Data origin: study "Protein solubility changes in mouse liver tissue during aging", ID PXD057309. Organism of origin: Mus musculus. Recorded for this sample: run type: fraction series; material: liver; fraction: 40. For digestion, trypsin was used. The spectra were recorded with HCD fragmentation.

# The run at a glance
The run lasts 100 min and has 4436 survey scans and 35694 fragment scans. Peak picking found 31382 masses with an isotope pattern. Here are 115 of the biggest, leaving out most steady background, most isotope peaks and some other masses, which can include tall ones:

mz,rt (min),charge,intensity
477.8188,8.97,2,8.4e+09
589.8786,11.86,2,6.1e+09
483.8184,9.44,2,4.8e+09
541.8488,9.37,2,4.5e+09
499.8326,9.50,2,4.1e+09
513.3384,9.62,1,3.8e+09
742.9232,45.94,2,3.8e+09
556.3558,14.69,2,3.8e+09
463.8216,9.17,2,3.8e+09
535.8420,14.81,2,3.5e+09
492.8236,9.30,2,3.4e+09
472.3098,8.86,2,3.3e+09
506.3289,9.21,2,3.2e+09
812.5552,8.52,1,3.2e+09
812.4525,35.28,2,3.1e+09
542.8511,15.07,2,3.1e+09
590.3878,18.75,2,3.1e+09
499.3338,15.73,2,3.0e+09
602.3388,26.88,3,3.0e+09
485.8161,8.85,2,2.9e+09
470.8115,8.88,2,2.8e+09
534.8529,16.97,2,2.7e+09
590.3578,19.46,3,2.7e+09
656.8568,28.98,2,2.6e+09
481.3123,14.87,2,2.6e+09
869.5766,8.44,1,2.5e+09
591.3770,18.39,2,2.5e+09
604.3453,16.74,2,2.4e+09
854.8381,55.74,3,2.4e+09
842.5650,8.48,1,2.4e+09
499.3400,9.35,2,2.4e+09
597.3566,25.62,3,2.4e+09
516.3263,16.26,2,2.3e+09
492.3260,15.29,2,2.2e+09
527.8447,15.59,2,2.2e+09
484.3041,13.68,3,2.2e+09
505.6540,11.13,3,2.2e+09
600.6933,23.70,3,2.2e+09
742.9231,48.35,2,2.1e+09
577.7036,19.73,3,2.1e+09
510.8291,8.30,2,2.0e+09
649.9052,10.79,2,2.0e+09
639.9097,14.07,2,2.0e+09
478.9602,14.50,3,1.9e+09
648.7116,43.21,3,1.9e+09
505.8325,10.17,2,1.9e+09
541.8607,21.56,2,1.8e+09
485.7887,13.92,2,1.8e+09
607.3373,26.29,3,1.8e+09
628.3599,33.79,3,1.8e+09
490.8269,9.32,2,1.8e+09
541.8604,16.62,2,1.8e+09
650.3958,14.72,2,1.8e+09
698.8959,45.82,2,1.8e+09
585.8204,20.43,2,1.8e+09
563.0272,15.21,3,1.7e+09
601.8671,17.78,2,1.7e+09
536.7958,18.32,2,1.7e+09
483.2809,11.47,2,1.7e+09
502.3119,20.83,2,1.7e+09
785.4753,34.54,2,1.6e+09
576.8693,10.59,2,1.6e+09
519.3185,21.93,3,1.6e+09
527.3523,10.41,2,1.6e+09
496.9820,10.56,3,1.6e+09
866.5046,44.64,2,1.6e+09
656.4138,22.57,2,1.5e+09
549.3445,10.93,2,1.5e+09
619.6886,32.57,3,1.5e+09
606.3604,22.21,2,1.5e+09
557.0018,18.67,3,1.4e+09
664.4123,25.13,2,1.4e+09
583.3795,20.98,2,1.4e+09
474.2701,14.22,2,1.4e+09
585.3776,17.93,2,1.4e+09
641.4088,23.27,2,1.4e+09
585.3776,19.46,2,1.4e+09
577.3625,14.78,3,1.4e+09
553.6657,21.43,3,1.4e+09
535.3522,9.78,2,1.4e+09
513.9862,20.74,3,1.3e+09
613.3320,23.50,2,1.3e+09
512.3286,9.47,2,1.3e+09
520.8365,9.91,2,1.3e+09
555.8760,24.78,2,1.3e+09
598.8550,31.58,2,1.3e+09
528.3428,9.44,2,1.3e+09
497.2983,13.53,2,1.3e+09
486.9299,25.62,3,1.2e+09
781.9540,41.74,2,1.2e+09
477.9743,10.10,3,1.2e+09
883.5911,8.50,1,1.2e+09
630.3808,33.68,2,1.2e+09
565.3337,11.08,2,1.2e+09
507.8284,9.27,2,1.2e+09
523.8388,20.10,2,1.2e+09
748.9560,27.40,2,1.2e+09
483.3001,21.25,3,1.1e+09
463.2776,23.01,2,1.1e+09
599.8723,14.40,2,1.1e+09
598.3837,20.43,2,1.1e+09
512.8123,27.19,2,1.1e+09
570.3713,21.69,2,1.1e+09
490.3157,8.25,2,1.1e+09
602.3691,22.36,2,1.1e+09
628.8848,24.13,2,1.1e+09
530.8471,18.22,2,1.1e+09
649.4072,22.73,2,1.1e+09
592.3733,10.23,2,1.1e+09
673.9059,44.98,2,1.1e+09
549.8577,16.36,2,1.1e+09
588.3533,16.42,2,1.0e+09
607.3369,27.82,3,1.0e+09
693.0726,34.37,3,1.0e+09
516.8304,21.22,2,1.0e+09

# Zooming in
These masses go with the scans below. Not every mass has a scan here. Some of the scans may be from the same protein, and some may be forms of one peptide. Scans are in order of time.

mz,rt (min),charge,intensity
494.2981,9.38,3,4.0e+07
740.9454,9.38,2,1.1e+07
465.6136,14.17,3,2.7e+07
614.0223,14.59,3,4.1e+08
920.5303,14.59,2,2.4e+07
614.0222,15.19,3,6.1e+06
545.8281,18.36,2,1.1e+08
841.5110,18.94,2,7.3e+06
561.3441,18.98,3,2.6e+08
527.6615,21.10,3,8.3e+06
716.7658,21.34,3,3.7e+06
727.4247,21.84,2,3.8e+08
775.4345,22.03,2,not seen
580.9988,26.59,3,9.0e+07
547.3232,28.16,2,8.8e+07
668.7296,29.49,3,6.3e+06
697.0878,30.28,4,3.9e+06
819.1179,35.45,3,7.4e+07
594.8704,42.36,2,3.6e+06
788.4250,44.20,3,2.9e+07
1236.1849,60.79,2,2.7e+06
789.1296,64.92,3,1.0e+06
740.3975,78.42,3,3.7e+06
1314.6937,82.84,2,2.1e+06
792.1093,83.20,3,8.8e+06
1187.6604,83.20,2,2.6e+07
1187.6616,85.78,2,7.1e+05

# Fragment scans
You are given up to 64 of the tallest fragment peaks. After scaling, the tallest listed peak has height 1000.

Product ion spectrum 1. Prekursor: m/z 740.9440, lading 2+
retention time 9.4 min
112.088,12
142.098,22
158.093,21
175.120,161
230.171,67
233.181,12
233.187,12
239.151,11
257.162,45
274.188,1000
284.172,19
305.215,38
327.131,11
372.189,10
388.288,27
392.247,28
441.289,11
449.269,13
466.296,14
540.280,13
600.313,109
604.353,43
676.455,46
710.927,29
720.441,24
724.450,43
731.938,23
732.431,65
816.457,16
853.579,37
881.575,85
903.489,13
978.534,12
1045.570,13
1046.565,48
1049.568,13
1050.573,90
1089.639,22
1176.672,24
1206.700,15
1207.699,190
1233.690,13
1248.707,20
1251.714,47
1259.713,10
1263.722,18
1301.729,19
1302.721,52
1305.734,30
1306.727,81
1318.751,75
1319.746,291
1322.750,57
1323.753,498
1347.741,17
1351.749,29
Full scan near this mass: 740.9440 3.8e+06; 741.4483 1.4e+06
Peptide candidates:
1. (+304.21)-SGK(+304.21)PGGDVR | high, 99%
Protein: Succinyl-CoA:3-ketoacid coenzyme A transferase 1, mitochondrial (Oxct1, Q9D0K2)
Annotated peaks: 274.188 y2, 1207.699 b7, 175.120 y1, 600.313 y6, 881.575 b3, 732.431 prec-NH3²⁺, 257.162 y2-NH3, 604.353 b7²⁺, 305.215 cleaved tag, 853.579 a3, 392.247 b1, 731.938 prec-H2O²⁺, 1089.639 y8, 158.093 y1-NH3, 449.269 b2, 112.088 Imm-R-NH3, 327.131 int. PGGD, 372.189 y3-NH3

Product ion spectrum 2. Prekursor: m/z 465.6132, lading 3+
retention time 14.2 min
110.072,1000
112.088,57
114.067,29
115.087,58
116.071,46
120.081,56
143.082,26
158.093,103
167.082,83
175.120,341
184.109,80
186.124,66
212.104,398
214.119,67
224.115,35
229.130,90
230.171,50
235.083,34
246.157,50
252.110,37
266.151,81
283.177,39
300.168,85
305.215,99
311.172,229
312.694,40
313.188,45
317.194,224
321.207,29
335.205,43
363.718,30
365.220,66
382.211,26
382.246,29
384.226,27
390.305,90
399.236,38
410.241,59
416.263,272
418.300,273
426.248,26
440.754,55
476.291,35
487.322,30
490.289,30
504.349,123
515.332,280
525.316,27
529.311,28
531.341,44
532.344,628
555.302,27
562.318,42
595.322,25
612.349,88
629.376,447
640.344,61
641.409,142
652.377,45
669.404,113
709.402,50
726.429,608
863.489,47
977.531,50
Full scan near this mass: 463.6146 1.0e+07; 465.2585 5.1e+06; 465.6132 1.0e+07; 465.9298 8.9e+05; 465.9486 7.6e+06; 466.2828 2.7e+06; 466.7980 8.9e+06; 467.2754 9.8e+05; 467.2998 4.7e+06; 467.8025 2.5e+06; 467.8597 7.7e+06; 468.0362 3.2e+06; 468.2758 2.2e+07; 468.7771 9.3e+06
Peptide candidates:
1. (+304.21)-LNHPNVVAAR | high, 99%
Protein: Inhibitor of nuclear factor kappa-B kinase subunit beta (Ikbkb, O88351)
Annotated peaks: 110.072 Imm-H, 532.344 b2, 726.429 y7, 629.376 y6, 212.104 int. PN, 175.120 y1, 515.332 y5, 418.300 b1, 416.263 y4, 311.172 int. PNV, 317.194 y3, 641.409 a3, 504.349 a2, 669.404 b3, 158.093 y1-NH3, 305.215 cleaved tag, 229.130 y2-NH3, 390.305 a1, 612.349 y6-NH3, 300.168 y3-NH3, 184.109 int. PN-CO, 214.119 int. NV, 186.124 int. NV-CO, 410.241 int. PNVV, 115.087 int. AA-CO, 112.088 Imm-R-NH3, 440.754 b5²⁺, 977.531 y9, 246.157 y2, 709.402 y7-NH3, 863.489 y8, 652.377 b3-NH3, 313.188 int. NVV, 335.205 b3²⁺, 399.236 y4-NH3, 252.110 int. NH, 224.115 int. NH-CO, 490.289 b6²⁺, 363.718 y7²⁺, 384.226 int. NVVA, 143.082 int. AA

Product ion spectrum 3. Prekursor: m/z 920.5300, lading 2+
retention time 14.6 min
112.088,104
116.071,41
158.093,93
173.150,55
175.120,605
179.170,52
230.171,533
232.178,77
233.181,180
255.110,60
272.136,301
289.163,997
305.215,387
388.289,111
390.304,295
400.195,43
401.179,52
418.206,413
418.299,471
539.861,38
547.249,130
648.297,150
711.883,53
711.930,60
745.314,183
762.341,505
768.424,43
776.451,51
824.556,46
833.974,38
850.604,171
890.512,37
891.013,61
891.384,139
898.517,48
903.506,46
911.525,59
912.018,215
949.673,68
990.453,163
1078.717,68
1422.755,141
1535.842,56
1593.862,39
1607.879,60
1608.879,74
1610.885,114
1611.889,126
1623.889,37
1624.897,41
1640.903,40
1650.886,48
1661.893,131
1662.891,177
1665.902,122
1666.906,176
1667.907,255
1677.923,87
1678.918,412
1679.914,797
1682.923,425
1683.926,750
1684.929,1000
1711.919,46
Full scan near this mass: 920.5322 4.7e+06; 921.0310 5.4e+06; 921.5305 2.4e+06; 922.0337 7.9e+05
Peptide candidates:
1. (+304.21)-IK(+304.21)VENTEENR | high, 99%
Protein: Fructose-bisphosphate aldolase B (Aldob, Q91Y97)
Annotated peaks: 289.163 y2, 175.120 y1, 762.341 y6, 418.299 b1, 418.206 y3, 305.215 cleaved tag, 272.136 y2-NH3, 390.304 a1, 912.018 prec-NH3²⁺, 745.314 y6-NH3, 850.604 b2, 990.453 y8, 648.297 y5, 1422.755 y9, 891.384 y7, 547.249 y4, 112.088 Imm-R-NH3, 158.093 y1-NH3, 949.673 b3, 1078.717 b4, 711.930 b7²⁺, 911.525 prec-H2O²⁺, 711.883 y9²⁺, 401.179 y3-NH3, 776.451 b8²⁺, 400.195 y3-H2O

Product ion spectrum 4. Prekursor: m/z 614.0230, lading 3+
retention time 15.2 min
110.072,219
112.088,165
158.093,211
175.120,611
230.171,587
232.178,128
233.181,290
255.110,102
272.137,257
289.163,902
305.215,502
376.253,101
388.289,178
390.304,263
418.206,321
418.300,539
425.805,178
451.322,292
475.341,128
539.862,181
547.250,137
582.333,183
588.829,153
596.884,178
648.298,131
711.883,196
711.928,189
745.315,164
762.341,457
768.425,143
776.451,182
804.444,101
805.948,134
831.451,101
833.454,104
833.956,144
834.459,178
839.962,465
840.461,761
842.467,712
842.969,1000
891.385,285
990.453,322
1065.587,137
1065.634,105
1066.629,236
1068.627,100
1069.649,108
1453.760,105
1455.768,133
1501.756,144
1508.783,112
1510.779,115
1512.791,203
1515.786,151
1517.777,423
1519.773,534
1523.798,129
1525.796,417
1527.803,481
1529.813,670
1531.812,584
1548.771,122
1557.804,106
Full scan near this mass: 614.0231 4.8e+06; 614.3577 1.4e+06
The same neutral mass as scan 3, in a different charge state. The peaks in common include that scan's y2, y3, y4, y5, y6, y7, y8 and y9²⁺.
Peptide candidates:
1. (+304.21)-IK(+304.21)VENTEENR | high, 99%
Protein: Fructose-bisphosphate aldolase B (Aldob, Q91Y97)
Annotated peaks: 289.163 y2, 175.120 y1, 418.300 b1, 305.215 cleaved tag, 762.341 y6, 990.453 y8, 418.206 y3, 891.385 y7, 390.304 a1, 272.137 y2-NH3, 158.093 y1-NH3, 711.883 y9²⁺, 711.928 b7²⁺, 776.451 b8²⁺, 539.862 b4²⁺, 425.805 b2²⁺, 596.884 b5²⁺, 112.088 Imm-R-NH3, 745.315 y6-NH3, 547.250 y4, 648.298 y5, 475.341 b3²⁺

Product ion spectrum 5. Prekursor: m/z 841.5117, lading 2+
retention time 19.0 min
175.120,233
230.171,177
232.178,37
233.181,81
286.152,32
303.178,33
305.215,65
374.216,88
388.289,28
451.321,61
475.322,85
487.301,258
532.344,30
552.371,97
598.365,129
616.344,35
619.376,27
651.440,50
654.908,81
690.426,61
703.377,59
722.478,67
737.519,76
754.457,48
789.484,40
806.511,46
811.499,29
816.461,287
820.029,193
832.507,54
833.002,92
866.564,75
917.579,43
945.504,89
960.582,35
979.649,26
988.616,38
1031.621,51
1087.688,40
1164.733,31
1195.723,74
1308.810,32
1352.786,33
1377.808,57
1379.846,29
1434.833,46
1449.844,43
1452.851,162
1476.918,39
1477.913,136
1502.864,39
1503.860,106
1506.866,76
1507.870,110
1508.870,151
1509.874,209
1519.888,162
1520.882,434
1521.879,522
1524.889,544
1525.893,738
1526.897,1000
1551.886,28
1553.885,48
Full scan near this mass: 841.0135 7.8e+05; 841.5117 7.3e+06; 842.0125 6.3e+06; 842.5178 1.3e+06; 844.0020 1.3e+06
Peptide candidates:
1. (+304.21)-K(+304.21)ELSEIAQR | high, 99%
Protein: Fructose-bisphosphate aldolase B (Aldob, Q91Y97)
Annotated peaks: 816.461 y7, 487.301 y4, 175.120 y1, 598.365 b5²⁺, 833.002 prec-NH3²⁺, 945.504 y8, 374.216 y3, 654.908 b6²⁺, 737.519 b1, 866.564 b2, 1195.723 b5, 305.215 cleaved tag, 690.426 b7²⁺, 703.377 y6, 832.507 prec-H2O²⁺, 754.457 b8²⁺, 616.344 y5, 303.178 y2, 1308.810 b6, 286.152 y2-NH3, 1379.846 b7, 979.649 b3

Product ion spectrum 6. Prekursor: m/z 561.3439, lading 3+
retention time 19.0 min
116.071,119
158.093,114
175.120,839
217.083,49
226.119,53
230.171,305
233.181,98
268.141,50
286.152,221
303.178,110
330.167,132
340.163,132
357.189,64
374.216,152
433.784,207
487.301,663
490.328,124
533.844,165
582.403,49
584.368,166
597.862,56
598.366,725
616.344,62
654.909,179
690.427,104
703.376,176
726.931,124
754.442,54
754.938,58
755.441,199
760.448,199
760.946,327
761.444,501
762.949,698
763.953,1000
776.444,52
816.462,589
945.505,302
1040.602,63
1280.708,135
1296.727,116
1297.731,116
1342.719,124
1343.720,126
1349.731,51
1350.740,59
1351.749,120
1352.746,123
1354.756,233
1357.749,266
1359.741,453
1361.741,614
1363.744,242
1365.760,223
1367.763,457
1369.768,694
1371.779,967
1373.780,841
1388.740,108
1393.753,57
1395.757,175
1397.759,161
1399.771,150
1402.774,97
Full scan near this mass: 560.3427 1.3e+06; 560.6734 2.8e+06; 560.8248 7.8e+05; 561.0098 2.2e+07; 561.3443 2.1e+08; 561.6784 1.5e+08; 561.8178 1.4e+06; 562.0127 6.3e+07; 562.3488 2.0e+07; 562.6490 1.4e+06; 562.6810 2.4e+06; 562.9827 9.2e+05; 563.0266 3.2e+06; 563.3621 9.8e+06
Same neutral mass as scan 5, in a different charge state and at about the same time. Shared peaks include scan 5's y1, y2, y3, y4, y5, y6, y7 and y8.
Peptide candidates:
1. (+304.21)-K(+304.21)ELSEIAQR | high, 99%
Protein: Fructose-bisphosphate aldolase B (Aldob, Q91Y97)
Annotated peaks: 175.120 y1, 598.366 b5²⁺, 487.301 y4, 816.462 y7, 945.505 y8, 286.152 y2-NH3, 433.784 b2²⁺, 654.909 b6²⁺, 703.376 y6, 533.844 b4²⁺, 374.216 y3, 330.167 int. ELS, 490.328 b3²⁺, 158.093 y1-NH3, 303.178 y2, 690.427 b7²⁺, 357.189 y3-NH3, 616.344 y5

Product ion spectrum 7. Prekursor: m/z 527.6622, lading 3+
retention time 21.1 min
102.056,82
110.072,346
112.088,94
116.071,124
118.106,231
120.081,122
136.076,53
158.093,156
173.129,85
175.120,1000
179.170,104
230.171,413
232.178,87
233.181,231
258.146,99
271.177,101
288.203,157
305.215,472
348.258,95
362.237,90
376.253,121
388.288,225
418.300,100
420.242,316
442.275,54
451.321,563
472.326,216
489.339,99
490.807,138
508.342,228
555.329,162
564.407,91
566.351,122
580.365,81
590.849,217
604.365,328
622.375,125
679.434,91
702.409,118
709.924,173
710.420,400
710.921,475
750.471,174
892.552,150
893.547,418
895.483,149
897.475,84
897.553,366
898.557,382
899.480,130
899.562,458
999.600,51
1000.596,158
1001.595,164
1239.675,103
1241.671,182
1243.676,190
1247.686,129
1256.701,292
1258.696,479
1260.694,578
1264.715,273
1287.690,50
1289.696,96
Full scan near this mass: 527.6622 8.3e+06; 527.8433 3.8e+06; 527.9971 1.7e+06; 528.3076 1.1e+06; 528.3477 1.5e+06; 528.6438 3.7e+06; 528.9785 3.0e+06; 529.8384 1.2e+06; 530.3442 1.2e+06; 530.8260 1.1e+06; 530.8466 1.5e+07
Peptide candidates:
1. (+304.21)-DQK(+304.21)EALLR | high, 99%
Protein: Transducin beta-like protein 3 (Tbl3, Q8C4J7)
Annotated peaks: 175.120 y1, 305.215 cleaved tag, 420.242 b1, 590.849 b5²⁺, 472.326 y4, 555.329 b4²⁺, 288.203 y2, 158.093 y1-NH3, 490.807 b3²⁺, 271.177 y2-NH3, 112.088 Imm-R-NH3, 102.056 Imm-E

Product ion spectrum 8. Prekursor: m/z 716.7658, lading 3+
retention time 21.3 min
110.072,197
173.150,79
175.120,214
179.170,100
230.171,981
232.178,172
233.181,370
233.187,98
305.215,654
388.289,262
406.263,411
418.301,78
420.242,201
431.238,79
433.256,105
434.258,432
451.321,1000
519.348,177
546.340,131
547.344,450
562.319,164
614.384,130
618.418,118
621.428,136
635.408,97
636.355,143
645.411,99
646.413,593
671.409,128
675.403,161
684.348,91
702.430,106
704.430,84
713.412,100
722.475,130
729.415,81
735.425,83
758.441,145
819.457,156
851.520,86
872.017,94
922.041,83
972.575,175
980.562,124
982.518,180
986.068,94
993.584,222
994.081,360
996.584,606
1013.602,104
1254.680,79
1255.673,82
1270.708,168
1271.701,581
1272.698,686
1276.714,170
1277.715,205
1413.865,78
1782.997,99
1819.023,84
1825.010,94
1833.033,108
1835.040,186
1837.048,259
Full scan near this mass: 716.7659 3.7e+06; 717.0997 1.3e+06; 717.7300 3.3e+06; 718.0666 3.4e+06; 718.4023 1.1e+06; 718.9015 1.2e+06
Peptide candidates:
1. (+304.21)-TTEVGSASEVK(+304.21)K(+304.21) | fairly high, 90%
Protein: Band 4.1-like protein 2 (Epb41l2, O70318)
Annotated peaks: 451.321 y1, 305.215 cleaved tag, 406.263 b1, 636.355 b3, 635.408 y6²⁺, 872.017 y11²⁺, 735.425 b4, 1413.865 y8

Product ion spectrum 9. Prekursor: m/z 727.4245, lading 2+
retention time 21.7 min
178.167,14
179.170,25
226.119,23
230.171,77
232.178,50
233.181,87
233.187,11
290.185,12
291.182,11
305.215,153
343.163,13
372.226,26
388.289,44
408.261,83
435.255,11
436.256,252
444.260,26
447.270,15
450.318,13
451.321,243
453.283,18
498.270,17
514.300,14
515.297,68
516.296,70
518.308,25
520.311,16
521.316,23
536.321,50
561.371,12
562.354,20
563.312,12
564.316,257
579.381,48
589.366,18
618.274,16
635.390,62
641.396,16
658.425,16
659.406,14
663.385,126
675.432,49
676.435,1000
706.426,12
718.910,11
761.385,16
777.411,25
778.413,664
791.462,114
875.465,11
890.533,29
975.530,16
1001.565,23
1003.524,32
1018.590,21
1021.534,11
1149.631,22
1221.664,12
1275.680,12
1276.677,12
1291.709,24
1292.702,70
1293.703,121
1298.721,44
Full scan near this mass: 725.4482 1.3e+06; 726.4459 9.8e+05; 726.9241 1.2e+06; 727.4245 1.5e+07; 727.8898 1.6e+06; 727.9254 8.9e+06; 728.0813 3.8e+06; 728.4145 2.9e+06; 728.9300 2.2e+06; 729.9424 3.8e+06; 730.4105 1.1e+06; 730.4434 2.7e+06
Peptide candidates:
1. (+304.21)-MQVDPQK(+304.21) | high, 99%
Protein: Solute carrier family 25 member 3 (Slc25a3, Q8VEM8)
Annotated peaks: 676.435 y3, 778.413 b4, 564.316 b2, 436.256 b1, 451.321 y1, 305.215 cleaved tag, 663.385 b3, 791.462 y4, 408.261 a1, 635.390 a3, 536.321 a2, 579.381 y2, 1003.524 b6, 890.533 y5, 1001.565 y6-NH3, 226.119 int. PQ, 1018.590 y6, 562.354 y2-NH3, 658.425 y3-H2O, 975.530 a6, 761.385 b4-NH3, 659.406 y3-NH3, 343.163 int. QVD, 561.371 y2-H2O, 718.910 prec-NH3²⁺, 875.465 b5

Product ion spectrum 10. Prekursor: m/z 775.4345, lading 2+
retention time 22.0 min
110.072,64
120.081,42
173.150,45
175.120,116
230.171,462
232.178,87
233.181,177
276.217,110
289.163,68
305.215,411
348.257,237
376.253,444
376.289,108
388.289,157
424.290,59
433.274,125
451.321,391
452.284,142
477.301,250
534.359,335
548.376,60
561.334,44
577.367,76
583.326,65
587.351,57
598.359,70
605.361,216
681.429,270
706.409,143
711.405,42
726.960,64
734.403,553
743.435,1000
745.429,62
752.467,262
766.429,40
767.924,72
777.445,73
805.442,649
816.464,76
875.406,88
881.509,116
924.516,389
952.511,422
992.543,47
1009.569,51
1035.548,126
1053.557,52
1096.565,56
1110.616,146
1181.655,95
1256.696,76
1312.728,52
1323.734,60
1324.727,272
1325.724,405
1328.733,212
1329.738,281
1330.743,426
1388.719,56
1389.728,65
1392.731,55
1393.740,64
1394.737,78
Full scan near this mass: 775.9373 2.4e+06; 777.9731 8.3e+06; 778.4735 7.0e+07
Peptide candidates:
1. (+304.21)-ATQEAFM(+15.99)K(+304.21) | high, 99%
Protein: Fructose-bisphosphate aldolase B (Aldob, Q91Y97)
Annotated peaks: 743.435 prec-CH4SO²⁺, 805.442 b5, 734.403 b4, 376.253 b1, 952.511 b6, 305.215 cleaved tag, 451.321 y1, 924.516 a6, 534.359 y2-CH4SO, 681.429 y3-CH4SO, 752.467 y4-CH4SO, 477.301 b2, 348.257 a1, 605.361 b3, 1110.616 y7-CH4SO, 706.409 a4, 1035.548 b7-CH4SO, 881.509 y5-CH4SO, 577.367 a3, 816.464 y4, 777.445 a5, 598.359 y2, 745.429 y3, 587.351 b3-H2O, 1009.569 y6-CH4SO, 120.081 Imm-F, 766.429 prec-H2O²⁺

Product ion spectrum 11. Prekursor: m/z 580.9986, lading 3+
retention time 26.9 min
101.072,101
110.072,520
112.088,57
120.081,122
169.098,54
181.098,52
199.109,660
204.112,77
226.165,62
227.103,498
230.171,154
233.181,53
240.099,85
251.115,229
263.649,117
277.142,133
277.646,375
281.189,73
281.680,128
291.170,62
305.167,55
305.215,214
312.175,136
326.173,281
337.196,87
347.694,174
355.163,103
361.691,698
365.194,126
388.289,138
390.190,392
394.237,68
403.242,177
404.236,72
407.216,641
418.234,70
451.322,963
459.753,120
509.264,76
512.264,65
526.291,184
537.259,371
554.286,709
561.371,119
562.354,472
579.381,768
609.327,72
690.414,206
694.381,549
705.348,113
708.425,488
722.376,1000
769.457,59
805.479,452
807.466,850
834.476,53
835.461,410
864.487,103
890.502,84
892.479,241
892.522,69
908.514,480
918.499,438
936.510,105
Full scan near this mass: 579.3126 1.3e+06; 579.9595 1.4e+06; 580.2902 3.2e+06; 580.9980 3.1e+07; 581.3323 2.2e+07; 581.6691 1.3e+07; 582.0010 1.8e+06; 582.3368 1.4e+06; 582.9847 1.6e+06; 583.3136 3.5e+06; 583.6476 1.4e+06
Peptide candidates:
1. (+42.01)-AHRFPALTPEQK(+304.21) | high, 99%
Protein: Fructose-bisphosphate aldolase B (Aldob, Q91Y97)
Annotated peaks: 722.376 b6, 451.322 y1, 807.466 a7, 579.381 y2, 554.286 b4, 361.691 b6²⁺, 199.109 int. TP, 407.216 b3, 694.381 a6, 110.072 Imm-H, 227.103 int. PE, 708.425 y3, 908.514 a8, 562.354 y2-NH3, 805.479 y4, 918.499 b8-H2O, 835.461 b7, 390.190 b3-NH3, 277.646 b4²⁺, 537.259 b4-NH3, 326.173 b5²⁺, 251.115 b2, 305.215 cleaved tag, 690.414 y3-H2O, 526.291 a4, 403.242 y4²⁺, 281.680 y2-NH3²⁺, 120.081 Imm-F, 459.753 b8-H2O²⁺, 561.371 y2-H2O, 705.348 b6-NH3, 936.510 b8, 355.163 int. PEQ, 101.072 Imm-Q, 204.112 b3²⁺, 609.327 int. PALTPE, 418.234 b7²⁺, 394.237 y4-H2O²⁺, 226.165 y1²⁺, 112.088 Imm-R-NH3, 169.098 int. PA, 181.098 int. TP-H2O

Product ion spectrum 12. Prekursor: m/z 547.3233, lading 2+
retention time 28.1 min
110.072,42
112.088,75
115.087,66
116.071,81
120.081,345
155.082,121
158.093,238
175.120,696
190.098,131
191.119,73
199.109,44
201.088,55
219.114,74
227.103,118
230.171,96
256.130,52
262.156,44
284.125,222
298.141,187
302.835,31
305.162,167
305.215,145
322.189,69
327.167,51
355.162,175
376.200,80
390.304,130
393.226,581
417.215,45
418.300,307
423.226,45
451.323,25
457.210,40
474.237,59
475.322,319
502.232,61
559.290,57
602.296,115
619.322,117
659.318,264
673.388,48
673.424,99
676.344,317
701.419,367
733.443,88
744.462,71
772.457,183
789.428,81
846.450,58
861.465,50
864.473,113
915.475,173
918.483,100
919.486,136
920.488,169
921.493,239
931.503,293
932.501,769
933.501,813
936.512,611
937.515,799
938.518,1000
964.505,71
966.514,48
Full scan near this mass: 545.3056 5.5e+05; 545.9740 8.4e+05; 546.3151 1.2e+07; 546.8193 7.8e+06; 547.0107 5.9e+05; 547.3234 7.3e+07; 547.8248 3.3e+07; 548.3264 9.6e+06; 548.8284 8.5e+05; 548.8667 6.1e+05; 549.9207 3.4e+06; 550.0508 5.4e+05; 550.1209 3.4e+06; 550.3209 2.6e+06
Peptide candidates:
1. (+304.21)-LGPEAFR | high, 98%
Protein: Mannosyl-oligosaccharide 1,2-alpha-mannosidase IA (Man1a1, P45700)
Annotated peaks: 175.120 y1, 393.226 y3, 701.419 b4, 120.081 Imm-F, 475.322 b2, 676.344 y6, 418.300 b1, 659.318 y6-NH3, 158.093 y1-NH3, 284.125 int. GPE, 298.141 int. PEA, 772.457 b5, 355.162 int. GPEA, 305.162 y2-NH3, 305.215 cleaved tag, 390.304 a1, 619.322 y5, 602.296 y5-NH3, 673.424 a4, 376.200 y3-NH3, 112.088 Imm-R-NH3, 744.462 a5, 322.189 y2

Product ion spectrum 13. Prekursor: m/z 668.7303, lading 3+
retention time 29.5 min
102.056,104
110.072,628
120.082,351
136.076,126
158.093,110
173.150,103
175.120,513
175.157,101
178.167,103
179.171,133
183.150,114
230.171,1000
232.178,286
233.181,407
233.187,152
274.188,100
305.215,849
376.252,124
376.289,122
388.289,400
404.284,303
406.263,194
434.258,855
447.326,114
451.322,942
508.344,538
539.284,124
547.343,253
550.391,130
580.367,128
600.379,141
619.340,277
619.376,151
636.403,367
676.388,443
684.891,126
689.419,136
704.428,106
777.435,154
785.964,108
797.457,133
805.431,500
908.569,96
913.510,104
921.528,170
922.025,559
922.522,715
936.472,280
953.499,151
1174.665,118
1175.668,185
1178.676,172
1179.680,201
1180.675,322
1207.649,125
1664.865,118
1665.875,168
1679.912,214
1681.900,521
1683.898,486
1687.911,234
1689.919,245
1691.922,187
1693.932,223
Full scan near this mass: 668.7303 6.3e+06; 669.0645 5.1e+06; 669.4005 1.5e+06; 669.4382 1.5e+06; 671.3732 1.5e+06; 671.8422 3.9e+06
Peptide candidates:
1. (+304.21)-EIEEMK(+304.21)QGK(+304.21) | high, 99%
Protein: Probable ATP-dependent RNA helicase DDX46 (Ddx46, Q569Z5)
Annotated peaks: 451.322 y1, 434.258 b1, 305.215 cleaved tag, 508.344 y2, 805.431 b4, 676.388 b3, 636.403 y3, 936.472 b5, 547.343 b2, 406.263 a1, 777.435 b8²⁺, 619.376 y3-NH3, 600.379 y5²⁺, 684.891 b6²⁺, 785.964 y8²⁺, 102.056 Imm-E

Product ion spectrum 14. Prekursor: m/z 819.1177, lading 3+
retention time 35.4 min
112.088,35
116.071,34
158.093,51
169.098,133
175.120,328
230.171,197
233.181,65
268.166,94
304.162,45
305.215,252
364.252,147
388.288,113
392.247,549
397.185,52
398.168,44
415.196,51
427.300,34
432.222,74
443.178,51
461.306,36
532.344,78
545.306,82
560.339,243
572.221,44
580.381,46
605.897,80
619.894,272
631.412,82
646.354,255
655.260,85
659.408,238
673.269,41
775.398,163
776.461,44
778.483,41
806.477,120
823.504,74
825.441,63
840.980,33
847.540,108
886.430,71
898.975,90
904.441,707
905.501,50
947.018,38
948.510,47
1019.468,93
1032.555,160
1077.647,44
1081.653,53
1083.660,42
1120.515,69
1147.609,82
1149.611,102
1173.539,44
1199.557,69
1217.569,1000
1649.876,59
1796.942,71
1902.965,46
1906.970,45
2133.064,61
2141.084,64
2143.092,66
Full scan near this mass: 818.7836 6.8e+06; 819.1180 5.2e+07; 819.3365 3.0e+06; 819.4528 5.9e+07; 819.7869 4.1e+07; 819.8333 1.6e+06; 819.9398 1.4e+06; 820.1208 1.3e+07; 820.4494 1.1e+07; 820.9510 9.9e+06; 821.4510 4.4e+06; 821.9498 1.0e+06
Peptide candidates:
1. (+304.21)-SPAVFK(+304.21)PTDEETIQER | high, 99%
Protein: Interferon-inducible GTPase 1 (Iigp1, Q9QZ85)
Annotated peaks: 1217.569 y10, 904.441 y7, 392.247 b1, 175.120 y1, 619.894 b6²⁺, 646.354 y5, 305.215 cleaved tag, 560.339 b3, 659.408 b4, 775.398 y6, 1032.555 y15²⁺, 364.252 a1, 169.098 int. PA, 806.477 b5, 847.540 int. PAVFK(+304.21), 268.166 int. PAV, 1019.468 y8, 898.975 y12²⁺, 631.412 a4, 545.306 y4, 532.344 a3, 432.222 y3, 1796.942 y12, 886.430 y7-H2O, 1199.557 y10-H2O, 1120.515 y9, 825.441 y11²⁺, 1649.876 y11, 415.196 y3-NH3, 443.178 int. PTDE, 158.093 y1-NH3, 905.501 b11²⁺, 948.510 y13²⁺, 580.381 int. FK(+304.21), 304.162 y2, 572.221 int. PTDEE, 776.461 b9²⁺, 673.269 int. PTDEET, 778.483 a5, 947.018 b12-H2O²⁺, 461.306 a2, 112.088 Imm-R-NH3, 840.980 b10²⁺

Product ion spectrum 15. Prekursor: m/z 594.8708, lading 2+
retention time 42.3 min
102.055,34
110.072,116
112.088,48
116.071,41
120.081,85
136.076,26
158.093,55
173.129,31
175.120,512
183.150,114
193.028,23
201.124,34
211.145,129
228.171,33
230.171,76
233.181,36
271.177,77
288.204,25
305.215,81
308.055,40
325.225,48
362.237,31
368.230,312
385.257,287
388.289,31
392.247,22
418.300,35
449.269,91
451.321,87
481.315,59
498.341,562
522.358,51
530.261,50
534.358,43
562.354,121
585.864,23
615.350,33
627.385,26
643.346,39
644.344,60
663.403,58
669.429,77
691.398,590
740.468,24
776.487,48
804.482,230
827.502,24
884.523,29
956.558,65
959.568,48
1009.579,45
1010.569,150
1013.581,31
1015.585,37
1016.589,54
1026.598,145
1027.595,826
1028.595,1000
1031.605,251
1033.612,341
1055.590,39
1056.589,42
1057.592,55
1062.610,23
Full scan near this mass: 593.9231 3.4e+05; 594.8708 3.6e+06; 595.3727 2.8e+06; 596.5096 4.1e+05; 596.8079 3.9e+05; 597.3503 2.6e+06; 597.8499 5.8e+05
Peptide candidates:
1. (+304.21)-GSIEIPLR | high, 99%
Protein: RNA polymerase-associated protein CTR9 homolog (Ctr9, Q62018)
Annotated peaks: 691.398 b4, 498.341 y4, 175.120 y1, 368.230 y3-NH3, 385.257 y3, 804.482 b5, 562.354 b3, 449.269 b2, 305.215 cleaved tag, 271.177 y2-NH3, 481.315 y4-NH3, 663.403 a4, 158.093 y1-NH3, 776.487 a5, 112.088 Imm-R-NH3, 534.358 a3, 102.055 Imm-E, 362.237 b1, 627.385 y5, 288.204 y2, 740.468 y6, 827.502 y7, 585.864 prec-H2O²⁺

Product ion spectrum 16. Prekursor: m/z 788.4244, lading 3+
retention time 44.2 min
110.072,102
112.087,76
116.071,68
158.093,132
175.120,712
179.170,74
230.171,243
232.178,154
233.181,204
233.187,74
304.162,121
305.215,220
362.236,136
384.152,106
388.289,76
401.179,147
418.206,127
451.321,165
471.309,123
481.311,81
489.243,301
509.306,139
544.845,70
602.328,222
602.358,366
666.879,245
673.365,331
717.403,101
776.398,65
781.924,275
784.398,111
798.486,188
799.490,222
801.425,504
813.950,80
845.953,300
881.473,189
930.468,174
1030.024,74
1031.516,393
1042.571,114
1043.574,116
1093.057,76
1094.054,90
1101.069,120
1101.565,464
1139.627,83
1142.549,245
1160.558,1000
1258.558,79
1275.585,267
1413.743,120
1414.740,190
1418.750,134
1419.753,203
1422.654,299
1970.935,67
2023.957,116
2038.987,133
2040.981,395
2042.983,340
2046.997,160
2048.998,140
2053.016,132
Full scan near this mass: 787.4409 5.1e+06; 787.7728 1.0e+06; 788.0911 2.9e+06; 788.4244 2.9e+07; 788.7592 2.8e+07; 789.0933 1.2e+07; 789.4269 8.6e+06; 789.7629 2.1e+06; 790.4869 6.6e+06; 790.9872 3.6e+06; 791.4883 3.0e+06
Peptide candidates:
1. (+304.21)-GFK(+304.21)FDETEQALANER | high, 99%
Protein: Probable ATP-dependent RNA helicase DDX46 (Ddx46, Q569Z5)
Annotated peaks: 1160.558 y10, 175.120 y1, 801.425 y7, 1031.516 y9, 602.358 b5²⁺, 673.365 y6, 489.243 y4, 845.953 b9²⁺, 1422.654 y12, 781.924 b8²⁺, 1275.585 y11, 1142.549 y10-H2O, 666.879 b6²⁺, 602.328 y5, 305.215 cleaved tag, 881.473 b10²⁺, 930.468 y8, 401.179 y3-NH3, 509.306 b2, 362.236 b1, 158.093 y1-NH3, 418.206 y3, 471.309 b3²⁺, 304.162 y2, 784.398 y7-NH3, 717.403 b7²⁺, 481.311 a2, 1258.558 y11-NH3, 112.087 Imm-R-NH3, 544.845 b4²⁺

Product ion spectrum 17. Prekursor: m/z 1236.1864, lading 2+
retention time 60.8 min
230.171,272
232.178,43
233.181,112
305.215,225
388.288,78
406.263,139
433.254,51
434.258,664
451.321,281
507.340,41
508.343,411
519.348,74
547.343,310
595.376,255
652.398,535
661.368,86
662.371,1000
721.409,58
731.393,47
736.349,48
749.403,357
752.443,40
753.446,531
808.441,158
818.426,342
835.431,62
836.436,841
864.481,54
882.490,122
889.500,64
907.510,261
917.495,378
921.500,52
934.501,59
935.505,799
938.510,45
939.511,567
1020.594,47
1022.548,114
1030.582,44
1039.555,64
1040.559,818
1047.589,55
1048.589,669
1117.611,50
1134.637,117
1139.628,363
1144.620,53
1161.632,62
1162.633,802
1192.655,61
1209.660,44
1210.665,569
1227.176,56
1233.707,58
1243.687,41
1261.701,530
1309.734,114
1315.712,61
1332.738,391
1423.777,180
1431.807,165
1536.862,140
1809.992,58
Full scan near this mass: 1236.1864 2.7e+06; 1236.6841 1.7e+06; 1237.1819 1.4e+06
Peptide candidates:
1. (+304.21)-EIDSSVLNVAVTGETGSGK(+304.21) | high, 99%
Protein: Interferon-inducible GTPase 1 (Iigp1, Q9QZ85)
Annotated peaks: 662.371 b3, 836.436 b5, 1040.559 y8, 1162.633 b8, 935.505 b6, 1048.589 b7, 434.258 b1, 1210.665 y10, 939.511 y7, 652.398 y4, 753.446 y5, 1261.701 b9, 508.343 y2, 1332.738 b10, 917.495 b6-H2O, 1139.628 y9, 749.403 b4, 818.426 b5-H2O, 547.343 b2, 451.321 y1, 907.510 a6, 595.376 y3, 305.215 cleaved tag, 1423.777 y12, 1431.807 b11, 808.441 a5, 1536.862 y13, 406.263 a1, 882.490 y6, 1134.637 a8, 1309.734 y11, 1022.548 y8-H2O, 519.348 a2, 1192.655 y10-H2O, 1315.712 b10-NH3, 721.409 a4, 1809.992 y16, 1233.707 a9, 1227.176 prec-H2O²⁺, 864.481 y6-H2O, 1144.620 b8-H2O, 921.500 y7-H2O, 731.393 b4-H2O, 1020.594 a7, 1030.582 b7-H2O, 1243.687 b9-H2O

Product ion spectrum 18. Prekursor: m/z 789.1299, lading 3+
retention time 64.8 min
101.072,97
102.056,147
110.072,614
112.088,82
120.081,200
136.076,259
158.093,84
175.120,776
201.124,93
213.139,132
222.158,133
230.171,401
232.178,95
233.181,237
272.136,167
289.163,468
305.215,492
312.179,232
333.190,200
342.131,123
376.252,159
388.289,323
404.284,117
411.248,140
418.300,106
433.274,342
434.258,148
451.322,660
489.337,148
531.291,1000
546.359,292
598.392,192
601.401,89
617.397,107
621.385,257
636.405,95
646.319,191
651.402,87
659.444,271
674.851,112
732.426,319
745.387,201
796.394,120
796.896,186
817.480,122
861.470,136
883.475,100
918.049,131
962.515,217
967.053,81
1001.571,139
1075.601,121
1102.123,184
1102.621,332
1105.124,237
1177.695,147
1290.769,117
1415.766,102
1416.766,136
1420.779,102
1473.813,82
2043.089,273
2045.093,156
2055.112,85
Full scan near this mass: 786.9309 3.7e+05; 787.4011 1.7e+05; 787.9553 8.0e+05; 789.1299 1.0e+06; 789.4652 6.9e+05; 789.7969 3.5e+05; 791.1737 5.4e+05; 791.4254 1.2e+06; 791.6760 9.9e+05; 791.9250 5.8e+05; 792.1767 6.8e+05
Peptide candidates:
1. (+304.21)-QLADETLLK(+304.21)VDLENR | high, 99%
Protein: Lamin-B1 (Lmnb1, P14733)
Annotated peaks: 531.291 y4, 175.120 y1, 305.215 cleaved tag, 289.163 y2, 433.274 b1, 732.426 b4, 546.359 b2, 962.515 b6, 745.387 y6, 646.319 y5, 272.136 y2-NH3, 1177.695 y7, 102.056 Imm-E, 861.470 b5, 918.049 b11²⁺, 817.480 y11²⁺, 1075.601 b7, 1290.769 y8, 617.397 b3, 101.072 Imm-Q, 158.093 y1-NH3, 112.088 Imm-R-NH3, 967.053 y14²⁺

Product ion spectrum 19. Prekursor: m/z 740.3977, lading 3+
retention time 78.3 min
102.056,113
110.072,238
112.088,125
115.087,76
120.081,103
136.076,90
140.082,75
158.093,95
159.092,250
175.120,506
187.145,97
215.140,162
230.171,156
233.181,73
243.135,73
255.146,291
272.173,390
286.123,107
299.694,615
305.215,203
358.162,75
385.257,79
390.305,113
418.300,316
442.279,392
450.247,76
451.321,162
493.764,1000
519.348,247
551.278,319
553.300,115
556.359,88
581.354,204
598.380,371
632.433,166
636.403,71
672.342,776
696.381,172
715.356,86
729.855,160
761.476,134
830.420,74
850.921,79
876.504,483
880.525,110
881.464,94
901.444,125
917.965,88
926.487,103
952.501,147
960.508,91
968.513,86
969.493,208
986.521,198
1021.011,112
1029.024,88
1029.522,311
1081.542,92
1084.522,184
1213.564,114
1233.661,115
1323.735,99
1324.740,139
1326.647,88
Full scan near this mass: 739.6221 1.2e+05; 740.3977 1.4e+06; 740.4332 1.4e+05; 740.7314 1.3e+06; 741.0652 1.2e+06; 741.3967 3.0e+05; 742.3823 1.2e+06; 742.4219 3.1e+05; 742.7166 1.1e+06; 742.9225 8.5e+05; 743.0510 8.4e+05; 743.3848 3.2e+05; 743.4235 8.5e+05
Peptide candidates:
1. (+304.21)-LTLEDLEDSWDRGIPR | high, 99%
Protein: Pre-mRNA-processing-splicing factor 8 (Prpf8, Q99PV0)
Annotated peaks: 493.764 y8²⁺, 672.342 y11²⁺, 299.694 y5²⁺, 175.120 y1, 876.504 b5, 442.279 y4, 272.173 y2, 598.380 y5, 551.278 y9²⁺, 418.300 b1, 255.146 y2-NH3, 159.092 Imm-W, 519.348 b2, 969.493 y8-NH3, 581.354 y5-NH3, 305.215 cleaved tag, 986.521 y8, 1084.522 y9-NH3, 696.381 y6-NH3, 632.433 b3, 215.140 int. TL, 729.855 y12²⁺, 761.476 b4, 112.088 Imm-R-NH3, 901.444 y15²⁺, 1233.661 b8, 1213.564 y10-NH3, 102.056 Imm-E, 390.305 a1, 187.145 int. TL-CO, 158.093 y1-NH3, 1326.647 y11-NH3, 917.965 b13²⁺, 968.513 y8-H2O, 385.257 y3, 850.921 y14²⁺, 450.247 y7²⁺, 358.162 int. LED, 243.135 int. LE

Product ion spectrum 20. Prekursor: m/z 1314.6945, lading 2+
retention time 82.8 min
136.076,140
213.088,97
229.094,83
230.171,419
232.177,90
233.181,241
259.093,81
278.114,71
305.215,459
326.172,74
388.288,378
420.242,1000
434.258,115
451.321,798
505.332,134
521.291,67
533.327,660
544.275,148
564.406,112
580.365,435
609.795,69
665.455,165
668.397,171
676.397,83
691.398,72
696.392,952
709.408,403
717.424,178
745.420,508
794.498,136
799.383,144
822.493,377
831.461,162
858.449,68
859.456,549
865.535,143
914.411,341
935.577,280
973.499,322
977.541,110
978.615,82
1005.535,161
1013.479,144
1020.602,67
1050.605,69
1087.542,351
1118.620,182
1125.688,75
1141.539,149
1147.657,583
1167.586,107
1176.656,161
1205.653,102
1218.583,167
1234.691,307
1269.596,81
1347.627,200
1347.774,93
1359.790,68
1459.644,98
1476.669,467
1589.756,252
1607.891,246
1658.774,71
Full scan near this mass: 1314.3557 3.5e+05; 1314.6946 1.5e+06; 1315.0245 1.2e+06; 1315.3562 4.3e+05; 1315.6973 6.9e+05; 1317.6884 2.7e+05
Peptide candidates:
1. (+304.21)-ESYDDVQQSFFLAETLK(+304.21) | high, 99%
Protein: Mannosyl-oligosaccharide 1,2-alpha-mannosidase IA (Man1a1, P45700)
Annotated peaks: 451.321 y1, 305.215 cleaved tag, 914.411 b5, 665.455 y3, 1141.539 b7, 799.383 b4, 1013.479 b6, 865.535 y5, 136.076 Imm-Y, 794.498 y4, 434.258 b1, 564.406 y2, 978.615 y6, 1269.596 b8, 1125.688 y7, 1359.790 y9, 521.291 b2

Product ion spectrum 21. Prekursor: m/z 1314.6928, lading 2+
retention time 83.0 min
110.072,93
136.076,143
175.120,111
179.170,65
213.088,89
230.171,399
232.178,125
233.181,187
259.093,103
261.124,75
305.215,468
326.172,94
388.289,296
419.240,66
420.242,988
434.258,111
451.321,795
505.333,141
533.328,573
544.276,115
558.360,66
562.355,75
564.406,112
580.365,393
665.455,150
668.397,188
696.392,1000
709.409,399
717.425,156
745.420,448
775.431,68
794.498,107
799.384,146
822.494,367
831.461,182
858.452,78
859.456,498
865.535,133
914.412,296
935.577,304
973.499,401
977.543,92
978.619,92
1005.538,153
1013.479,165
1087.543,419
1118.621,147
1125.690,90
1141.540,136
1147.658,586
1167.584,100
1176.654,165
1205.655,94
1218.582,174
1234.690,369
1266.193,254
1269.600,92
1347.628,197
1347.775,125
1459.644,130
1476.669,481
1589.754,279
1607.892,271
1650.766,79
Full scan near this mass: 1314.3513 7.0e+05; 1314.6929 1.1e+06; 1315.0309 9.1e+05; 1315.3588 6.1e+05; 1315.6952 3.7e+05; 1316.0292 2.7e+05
The same precursor as scan 20 and at about the same time. The peaks in common include that scan's b8, y1, y2, y3, y4, y5, y6 and y7.
Peptide candidates:
1. (+304.21)-ESYDDVQQSFFLAETLK(+304.21) | high, 99%
Protein: Mannosyl-oligosaccharide 1,2-alpha-mannosidase IA (Man1a1, P45700)
Annotated peaks: 451.321 y1, 305.215 cleaved tag, 914.412 b5, 1013.479 b6, 665.455 y3, 799.384 b4, 136.076 Imm-Y, 1141.540 b7, 865.535 y5, 564.406 y2, 434.258 b1, 794.498 y4, 978.619 y6, 1269.600 b8, 1125.690 y7, 1650.766 b11

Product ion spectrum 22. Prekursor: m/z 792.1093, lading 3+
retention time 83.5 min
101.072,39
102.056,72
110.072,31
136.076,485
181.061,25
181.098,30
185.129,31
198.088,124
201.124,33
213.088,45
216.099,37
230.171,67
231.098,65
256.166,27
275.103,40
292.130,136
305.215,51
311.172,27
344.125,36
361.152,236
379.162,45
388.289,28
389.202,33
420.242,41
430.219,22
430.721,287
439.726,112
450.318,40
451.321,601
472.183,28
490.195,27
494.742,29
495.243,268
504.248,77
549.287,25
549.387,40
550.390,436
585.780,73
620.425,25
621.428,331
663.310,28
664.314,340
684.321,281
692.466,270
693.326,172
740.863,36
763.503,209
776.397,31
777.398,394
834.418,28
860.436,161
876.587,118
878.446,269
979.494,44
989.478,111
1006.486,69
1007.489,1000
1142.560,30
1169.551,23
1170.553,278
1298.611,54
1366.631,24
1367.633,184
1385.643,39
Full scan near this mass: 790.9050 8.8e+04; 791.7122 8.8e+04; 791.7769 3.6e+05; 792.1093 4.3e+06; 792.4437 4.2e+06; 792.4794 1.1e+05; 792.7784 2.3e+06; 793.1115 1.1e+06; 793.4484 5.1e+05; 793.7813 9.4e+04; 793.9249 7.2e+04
Peptide candidates:
1. (+304.21)-DEDITEYQSILAAAVK(+304.21) | high, 99%
Protein: Glutathione S-transferase kappa 1 (Gstk1, Q9DCM2)
Annotated peaks: 1007.489 b6, 451.321 y1, 136.076 Imm-Y, 550.390 y2, 777.398 b4, 664.314 b3, 621.428 y3, 1170.553 b7, 692.466 y4, 878.446 b5, 361.152 int. YQS-H2O, 763.503 y5, 1367.633 b9-H2O, 860.436 b5-H2O, 292.130 int. YQ, 198.088 int. QS-H2O, 876.587 y6, 989.478 b6-H2O, 102.056 Imm-E, 231.098 int. TE, 1298.611 b8, 305.215 cleaved tag, 379.162 int. YQS, 213.088 int. TE-H2O, 979.494 a6, 420.242 b1, 101.072 Imm-Q, 1385.643 b9, 216.099 int. QS, 201.124 int. SI, 185.129 int. LA, 1142.560 a7, 256.166 int. LAA, 549.287 b2

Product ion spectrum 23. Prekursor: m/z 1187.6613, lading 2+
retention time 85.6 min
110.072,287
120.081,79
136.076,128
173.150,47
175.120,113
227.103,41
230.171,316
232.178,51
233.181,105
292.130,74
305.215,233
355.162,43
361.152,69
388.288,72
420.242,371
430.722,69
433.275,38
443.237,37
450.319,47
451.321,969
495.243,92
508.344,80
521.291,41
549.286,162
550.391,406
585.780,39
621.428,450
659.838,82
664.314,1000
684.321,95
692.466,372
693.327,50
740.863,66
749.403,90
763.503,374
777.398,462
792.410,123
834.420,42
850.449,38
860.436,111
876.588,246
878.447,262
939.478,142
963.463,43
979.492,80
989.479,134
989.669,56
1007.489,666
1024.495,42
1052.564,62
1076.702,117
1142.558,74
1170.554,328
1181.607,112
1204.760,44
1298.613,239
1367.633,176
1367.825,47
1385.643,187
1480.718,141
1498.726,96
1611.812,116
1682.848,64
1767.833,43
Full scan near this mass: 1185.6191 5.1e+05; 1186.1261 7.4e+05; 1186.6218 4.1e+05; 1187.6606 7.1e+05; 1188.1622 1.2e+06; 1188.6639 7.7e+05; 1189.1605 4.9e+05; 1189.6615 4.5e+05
Same neutral mass as scan 22, in a different charge state, but 2 min later. Recurring here: scan 22's b8, b9, y1, y2, y3, y4, y5 and y6.
Peptide candidates:
1. (+304.21)-DEDITEYQSILAAAVK(+304.21) | high, 99%
Protein: Glutathione S-transferase kappa 1 (Gstk1, Q9DCM2)
Annotated peaks: 664.314 b3, 451.321 y1, 1007.489 b6, 777.398 b4, 621.428 y3, 550.391 y2, 763.503 y5, 692.466 y4, 420.242 b1, 1170.554 b7, 878.447 b5, 876.588 y6, 1298.613 b8, 305.215 cleaved tag, 1385.643 b9, 1367.633 b9-H2O, 549.286 b2, 1480.718 b10-H2O, 989.479 b6-H2O, 136.076 Imm-Y, 1076.702 y8, 1611.812 b11, 860.436 b5-H2O, 1498.726 b10, 749.403 a4, 979.492 a6, 292.130 int. YQ, 1142.558 a7, 1682.848 b12, 989.669 y7, 1367.825 y10, 1204.760 y9, 521.291 a2, 850.449 a5

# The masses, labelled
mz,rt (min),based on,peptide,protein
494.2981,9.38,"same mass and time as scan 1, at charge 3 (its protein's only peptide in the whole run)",(+304.21)-SGK(+304.21)PGGDVR,Oxct1 (rests on one peptide)
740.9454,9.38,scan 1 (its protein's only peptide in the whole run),(+304.21)-SGK(+304.21)PGGDVR,Oxct1 (rests on one peptide)
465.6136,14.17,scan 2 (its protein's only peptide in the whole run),(+304.21)-LNHPNVVAAR,Ikbkb (rests on one peptide)
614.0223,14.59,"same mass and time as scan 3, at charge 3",(+304.21)-IK(+304.21)VENTEENR,Aldob
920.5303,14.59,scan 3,(+304.21)-IK(+304.21)VENTEENR,Aldob
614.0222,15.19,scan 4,(+304.21)-IK(+304.21)VENTEENR,Aldob
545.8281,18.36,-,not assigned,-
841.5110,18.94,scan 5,(+304.21)-K(+304.21)ELSEIAQR,Aldob
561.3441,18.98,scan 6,(+304.21)-K(+304.21)ELSEIAQR,Aldob
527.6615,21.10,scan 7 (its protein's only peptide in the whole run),(+304.21)-DQK(+304.21)EALLR,Tbl3 (rests on one peptide)
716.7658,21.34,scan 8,(+304.21)-TTEVGSASEVK(+304.21)K(+304.21),Epb41l2
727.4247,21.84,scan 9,(+304.21)-MQVDPQK(+304.21),Slc25a3
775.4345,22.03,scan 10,(+304.21)-ATQEAFM(+15.99)K(+304.21),Aldob
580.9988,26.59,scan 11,(+42.01)-AHRFPALTPEQK(+304.21),Aldob
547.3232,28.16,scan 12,(+304.21)-LGPEAFR,Man1a1
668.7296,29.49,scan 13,(+304.21)-EIEEMK(+304.21)QGK(+304.21),Ddx46
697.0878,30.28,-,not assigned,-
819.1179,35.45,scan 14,(+304.21)-SPAVFK(+304.21)PTDEETIQER,Iigp1
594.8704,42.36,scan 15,(+304.21)-GSIEIPLR,Ctr9
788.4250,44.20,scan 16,(+304.21)-GFK(+304.21)FDETEQALANER,Ddx46
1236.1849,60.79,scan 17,(+304.21)-EIDSSVLNVAVTGETGSGK(+304.21),Iigp1
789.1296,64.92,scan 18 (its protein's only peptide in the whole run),(+304.21)-QLADETLLK(+304.21)VDLENR,Lmnb1 (rests on one peptide)
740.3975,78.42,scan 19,(+304.21)-LTLEDLEDSWDRGIPR,Prpf8
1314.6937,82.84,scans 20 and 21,(+304.21)-ESYDDVQQSFFLAETLK(+304.21),Man1a1
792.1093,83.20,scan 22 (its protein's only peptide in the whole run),(+304.21)-DEDITEYQSILAAAVK(+304.21),Gstk1 (rests on one peptide)
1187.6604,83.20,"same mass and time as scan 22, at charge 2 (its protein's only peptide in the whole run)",(+304.21)-DEDITEYQSILAAAVK(+304.21),Gstk1 (rests on one peptide)
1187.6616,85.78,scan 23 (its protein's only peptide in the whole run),(+304.21)-DEDITEYQSILAAAVK(+304.21),Gstk1 (rests on one peptide)

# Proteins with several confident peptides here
- Scans 3, 4, 5, 6, 10 and 11: 4 peptides of Fructose-bisphosphate aldolase B (Aldob, Q91Y97). These scans cover residues 2-22, 47-56 and 323-330 of its 364 residues.
- Scans 12, 20 and 21: 2 peptides of Mannosyl-oligosaccharide 1,2-alpha-mannosidase IA (Man1a1, P45700). These scans cover residues 521-527 and 598-614 of its 655 residues.
- Scans 13 and 16: 2 peptides of Probable ATP-dependent RNA helicase DDX46 (Ddx46, Q569Z5). These scans cover residues 188-196 and 777-791 of its 1032 residues.
- Scans 14 and 17: 2 peptides of Interferon-inducible GTPase 1 (Iigp1, Q9QZ85). These scans cover residues 64-82 and 347-362 of its 413 residues.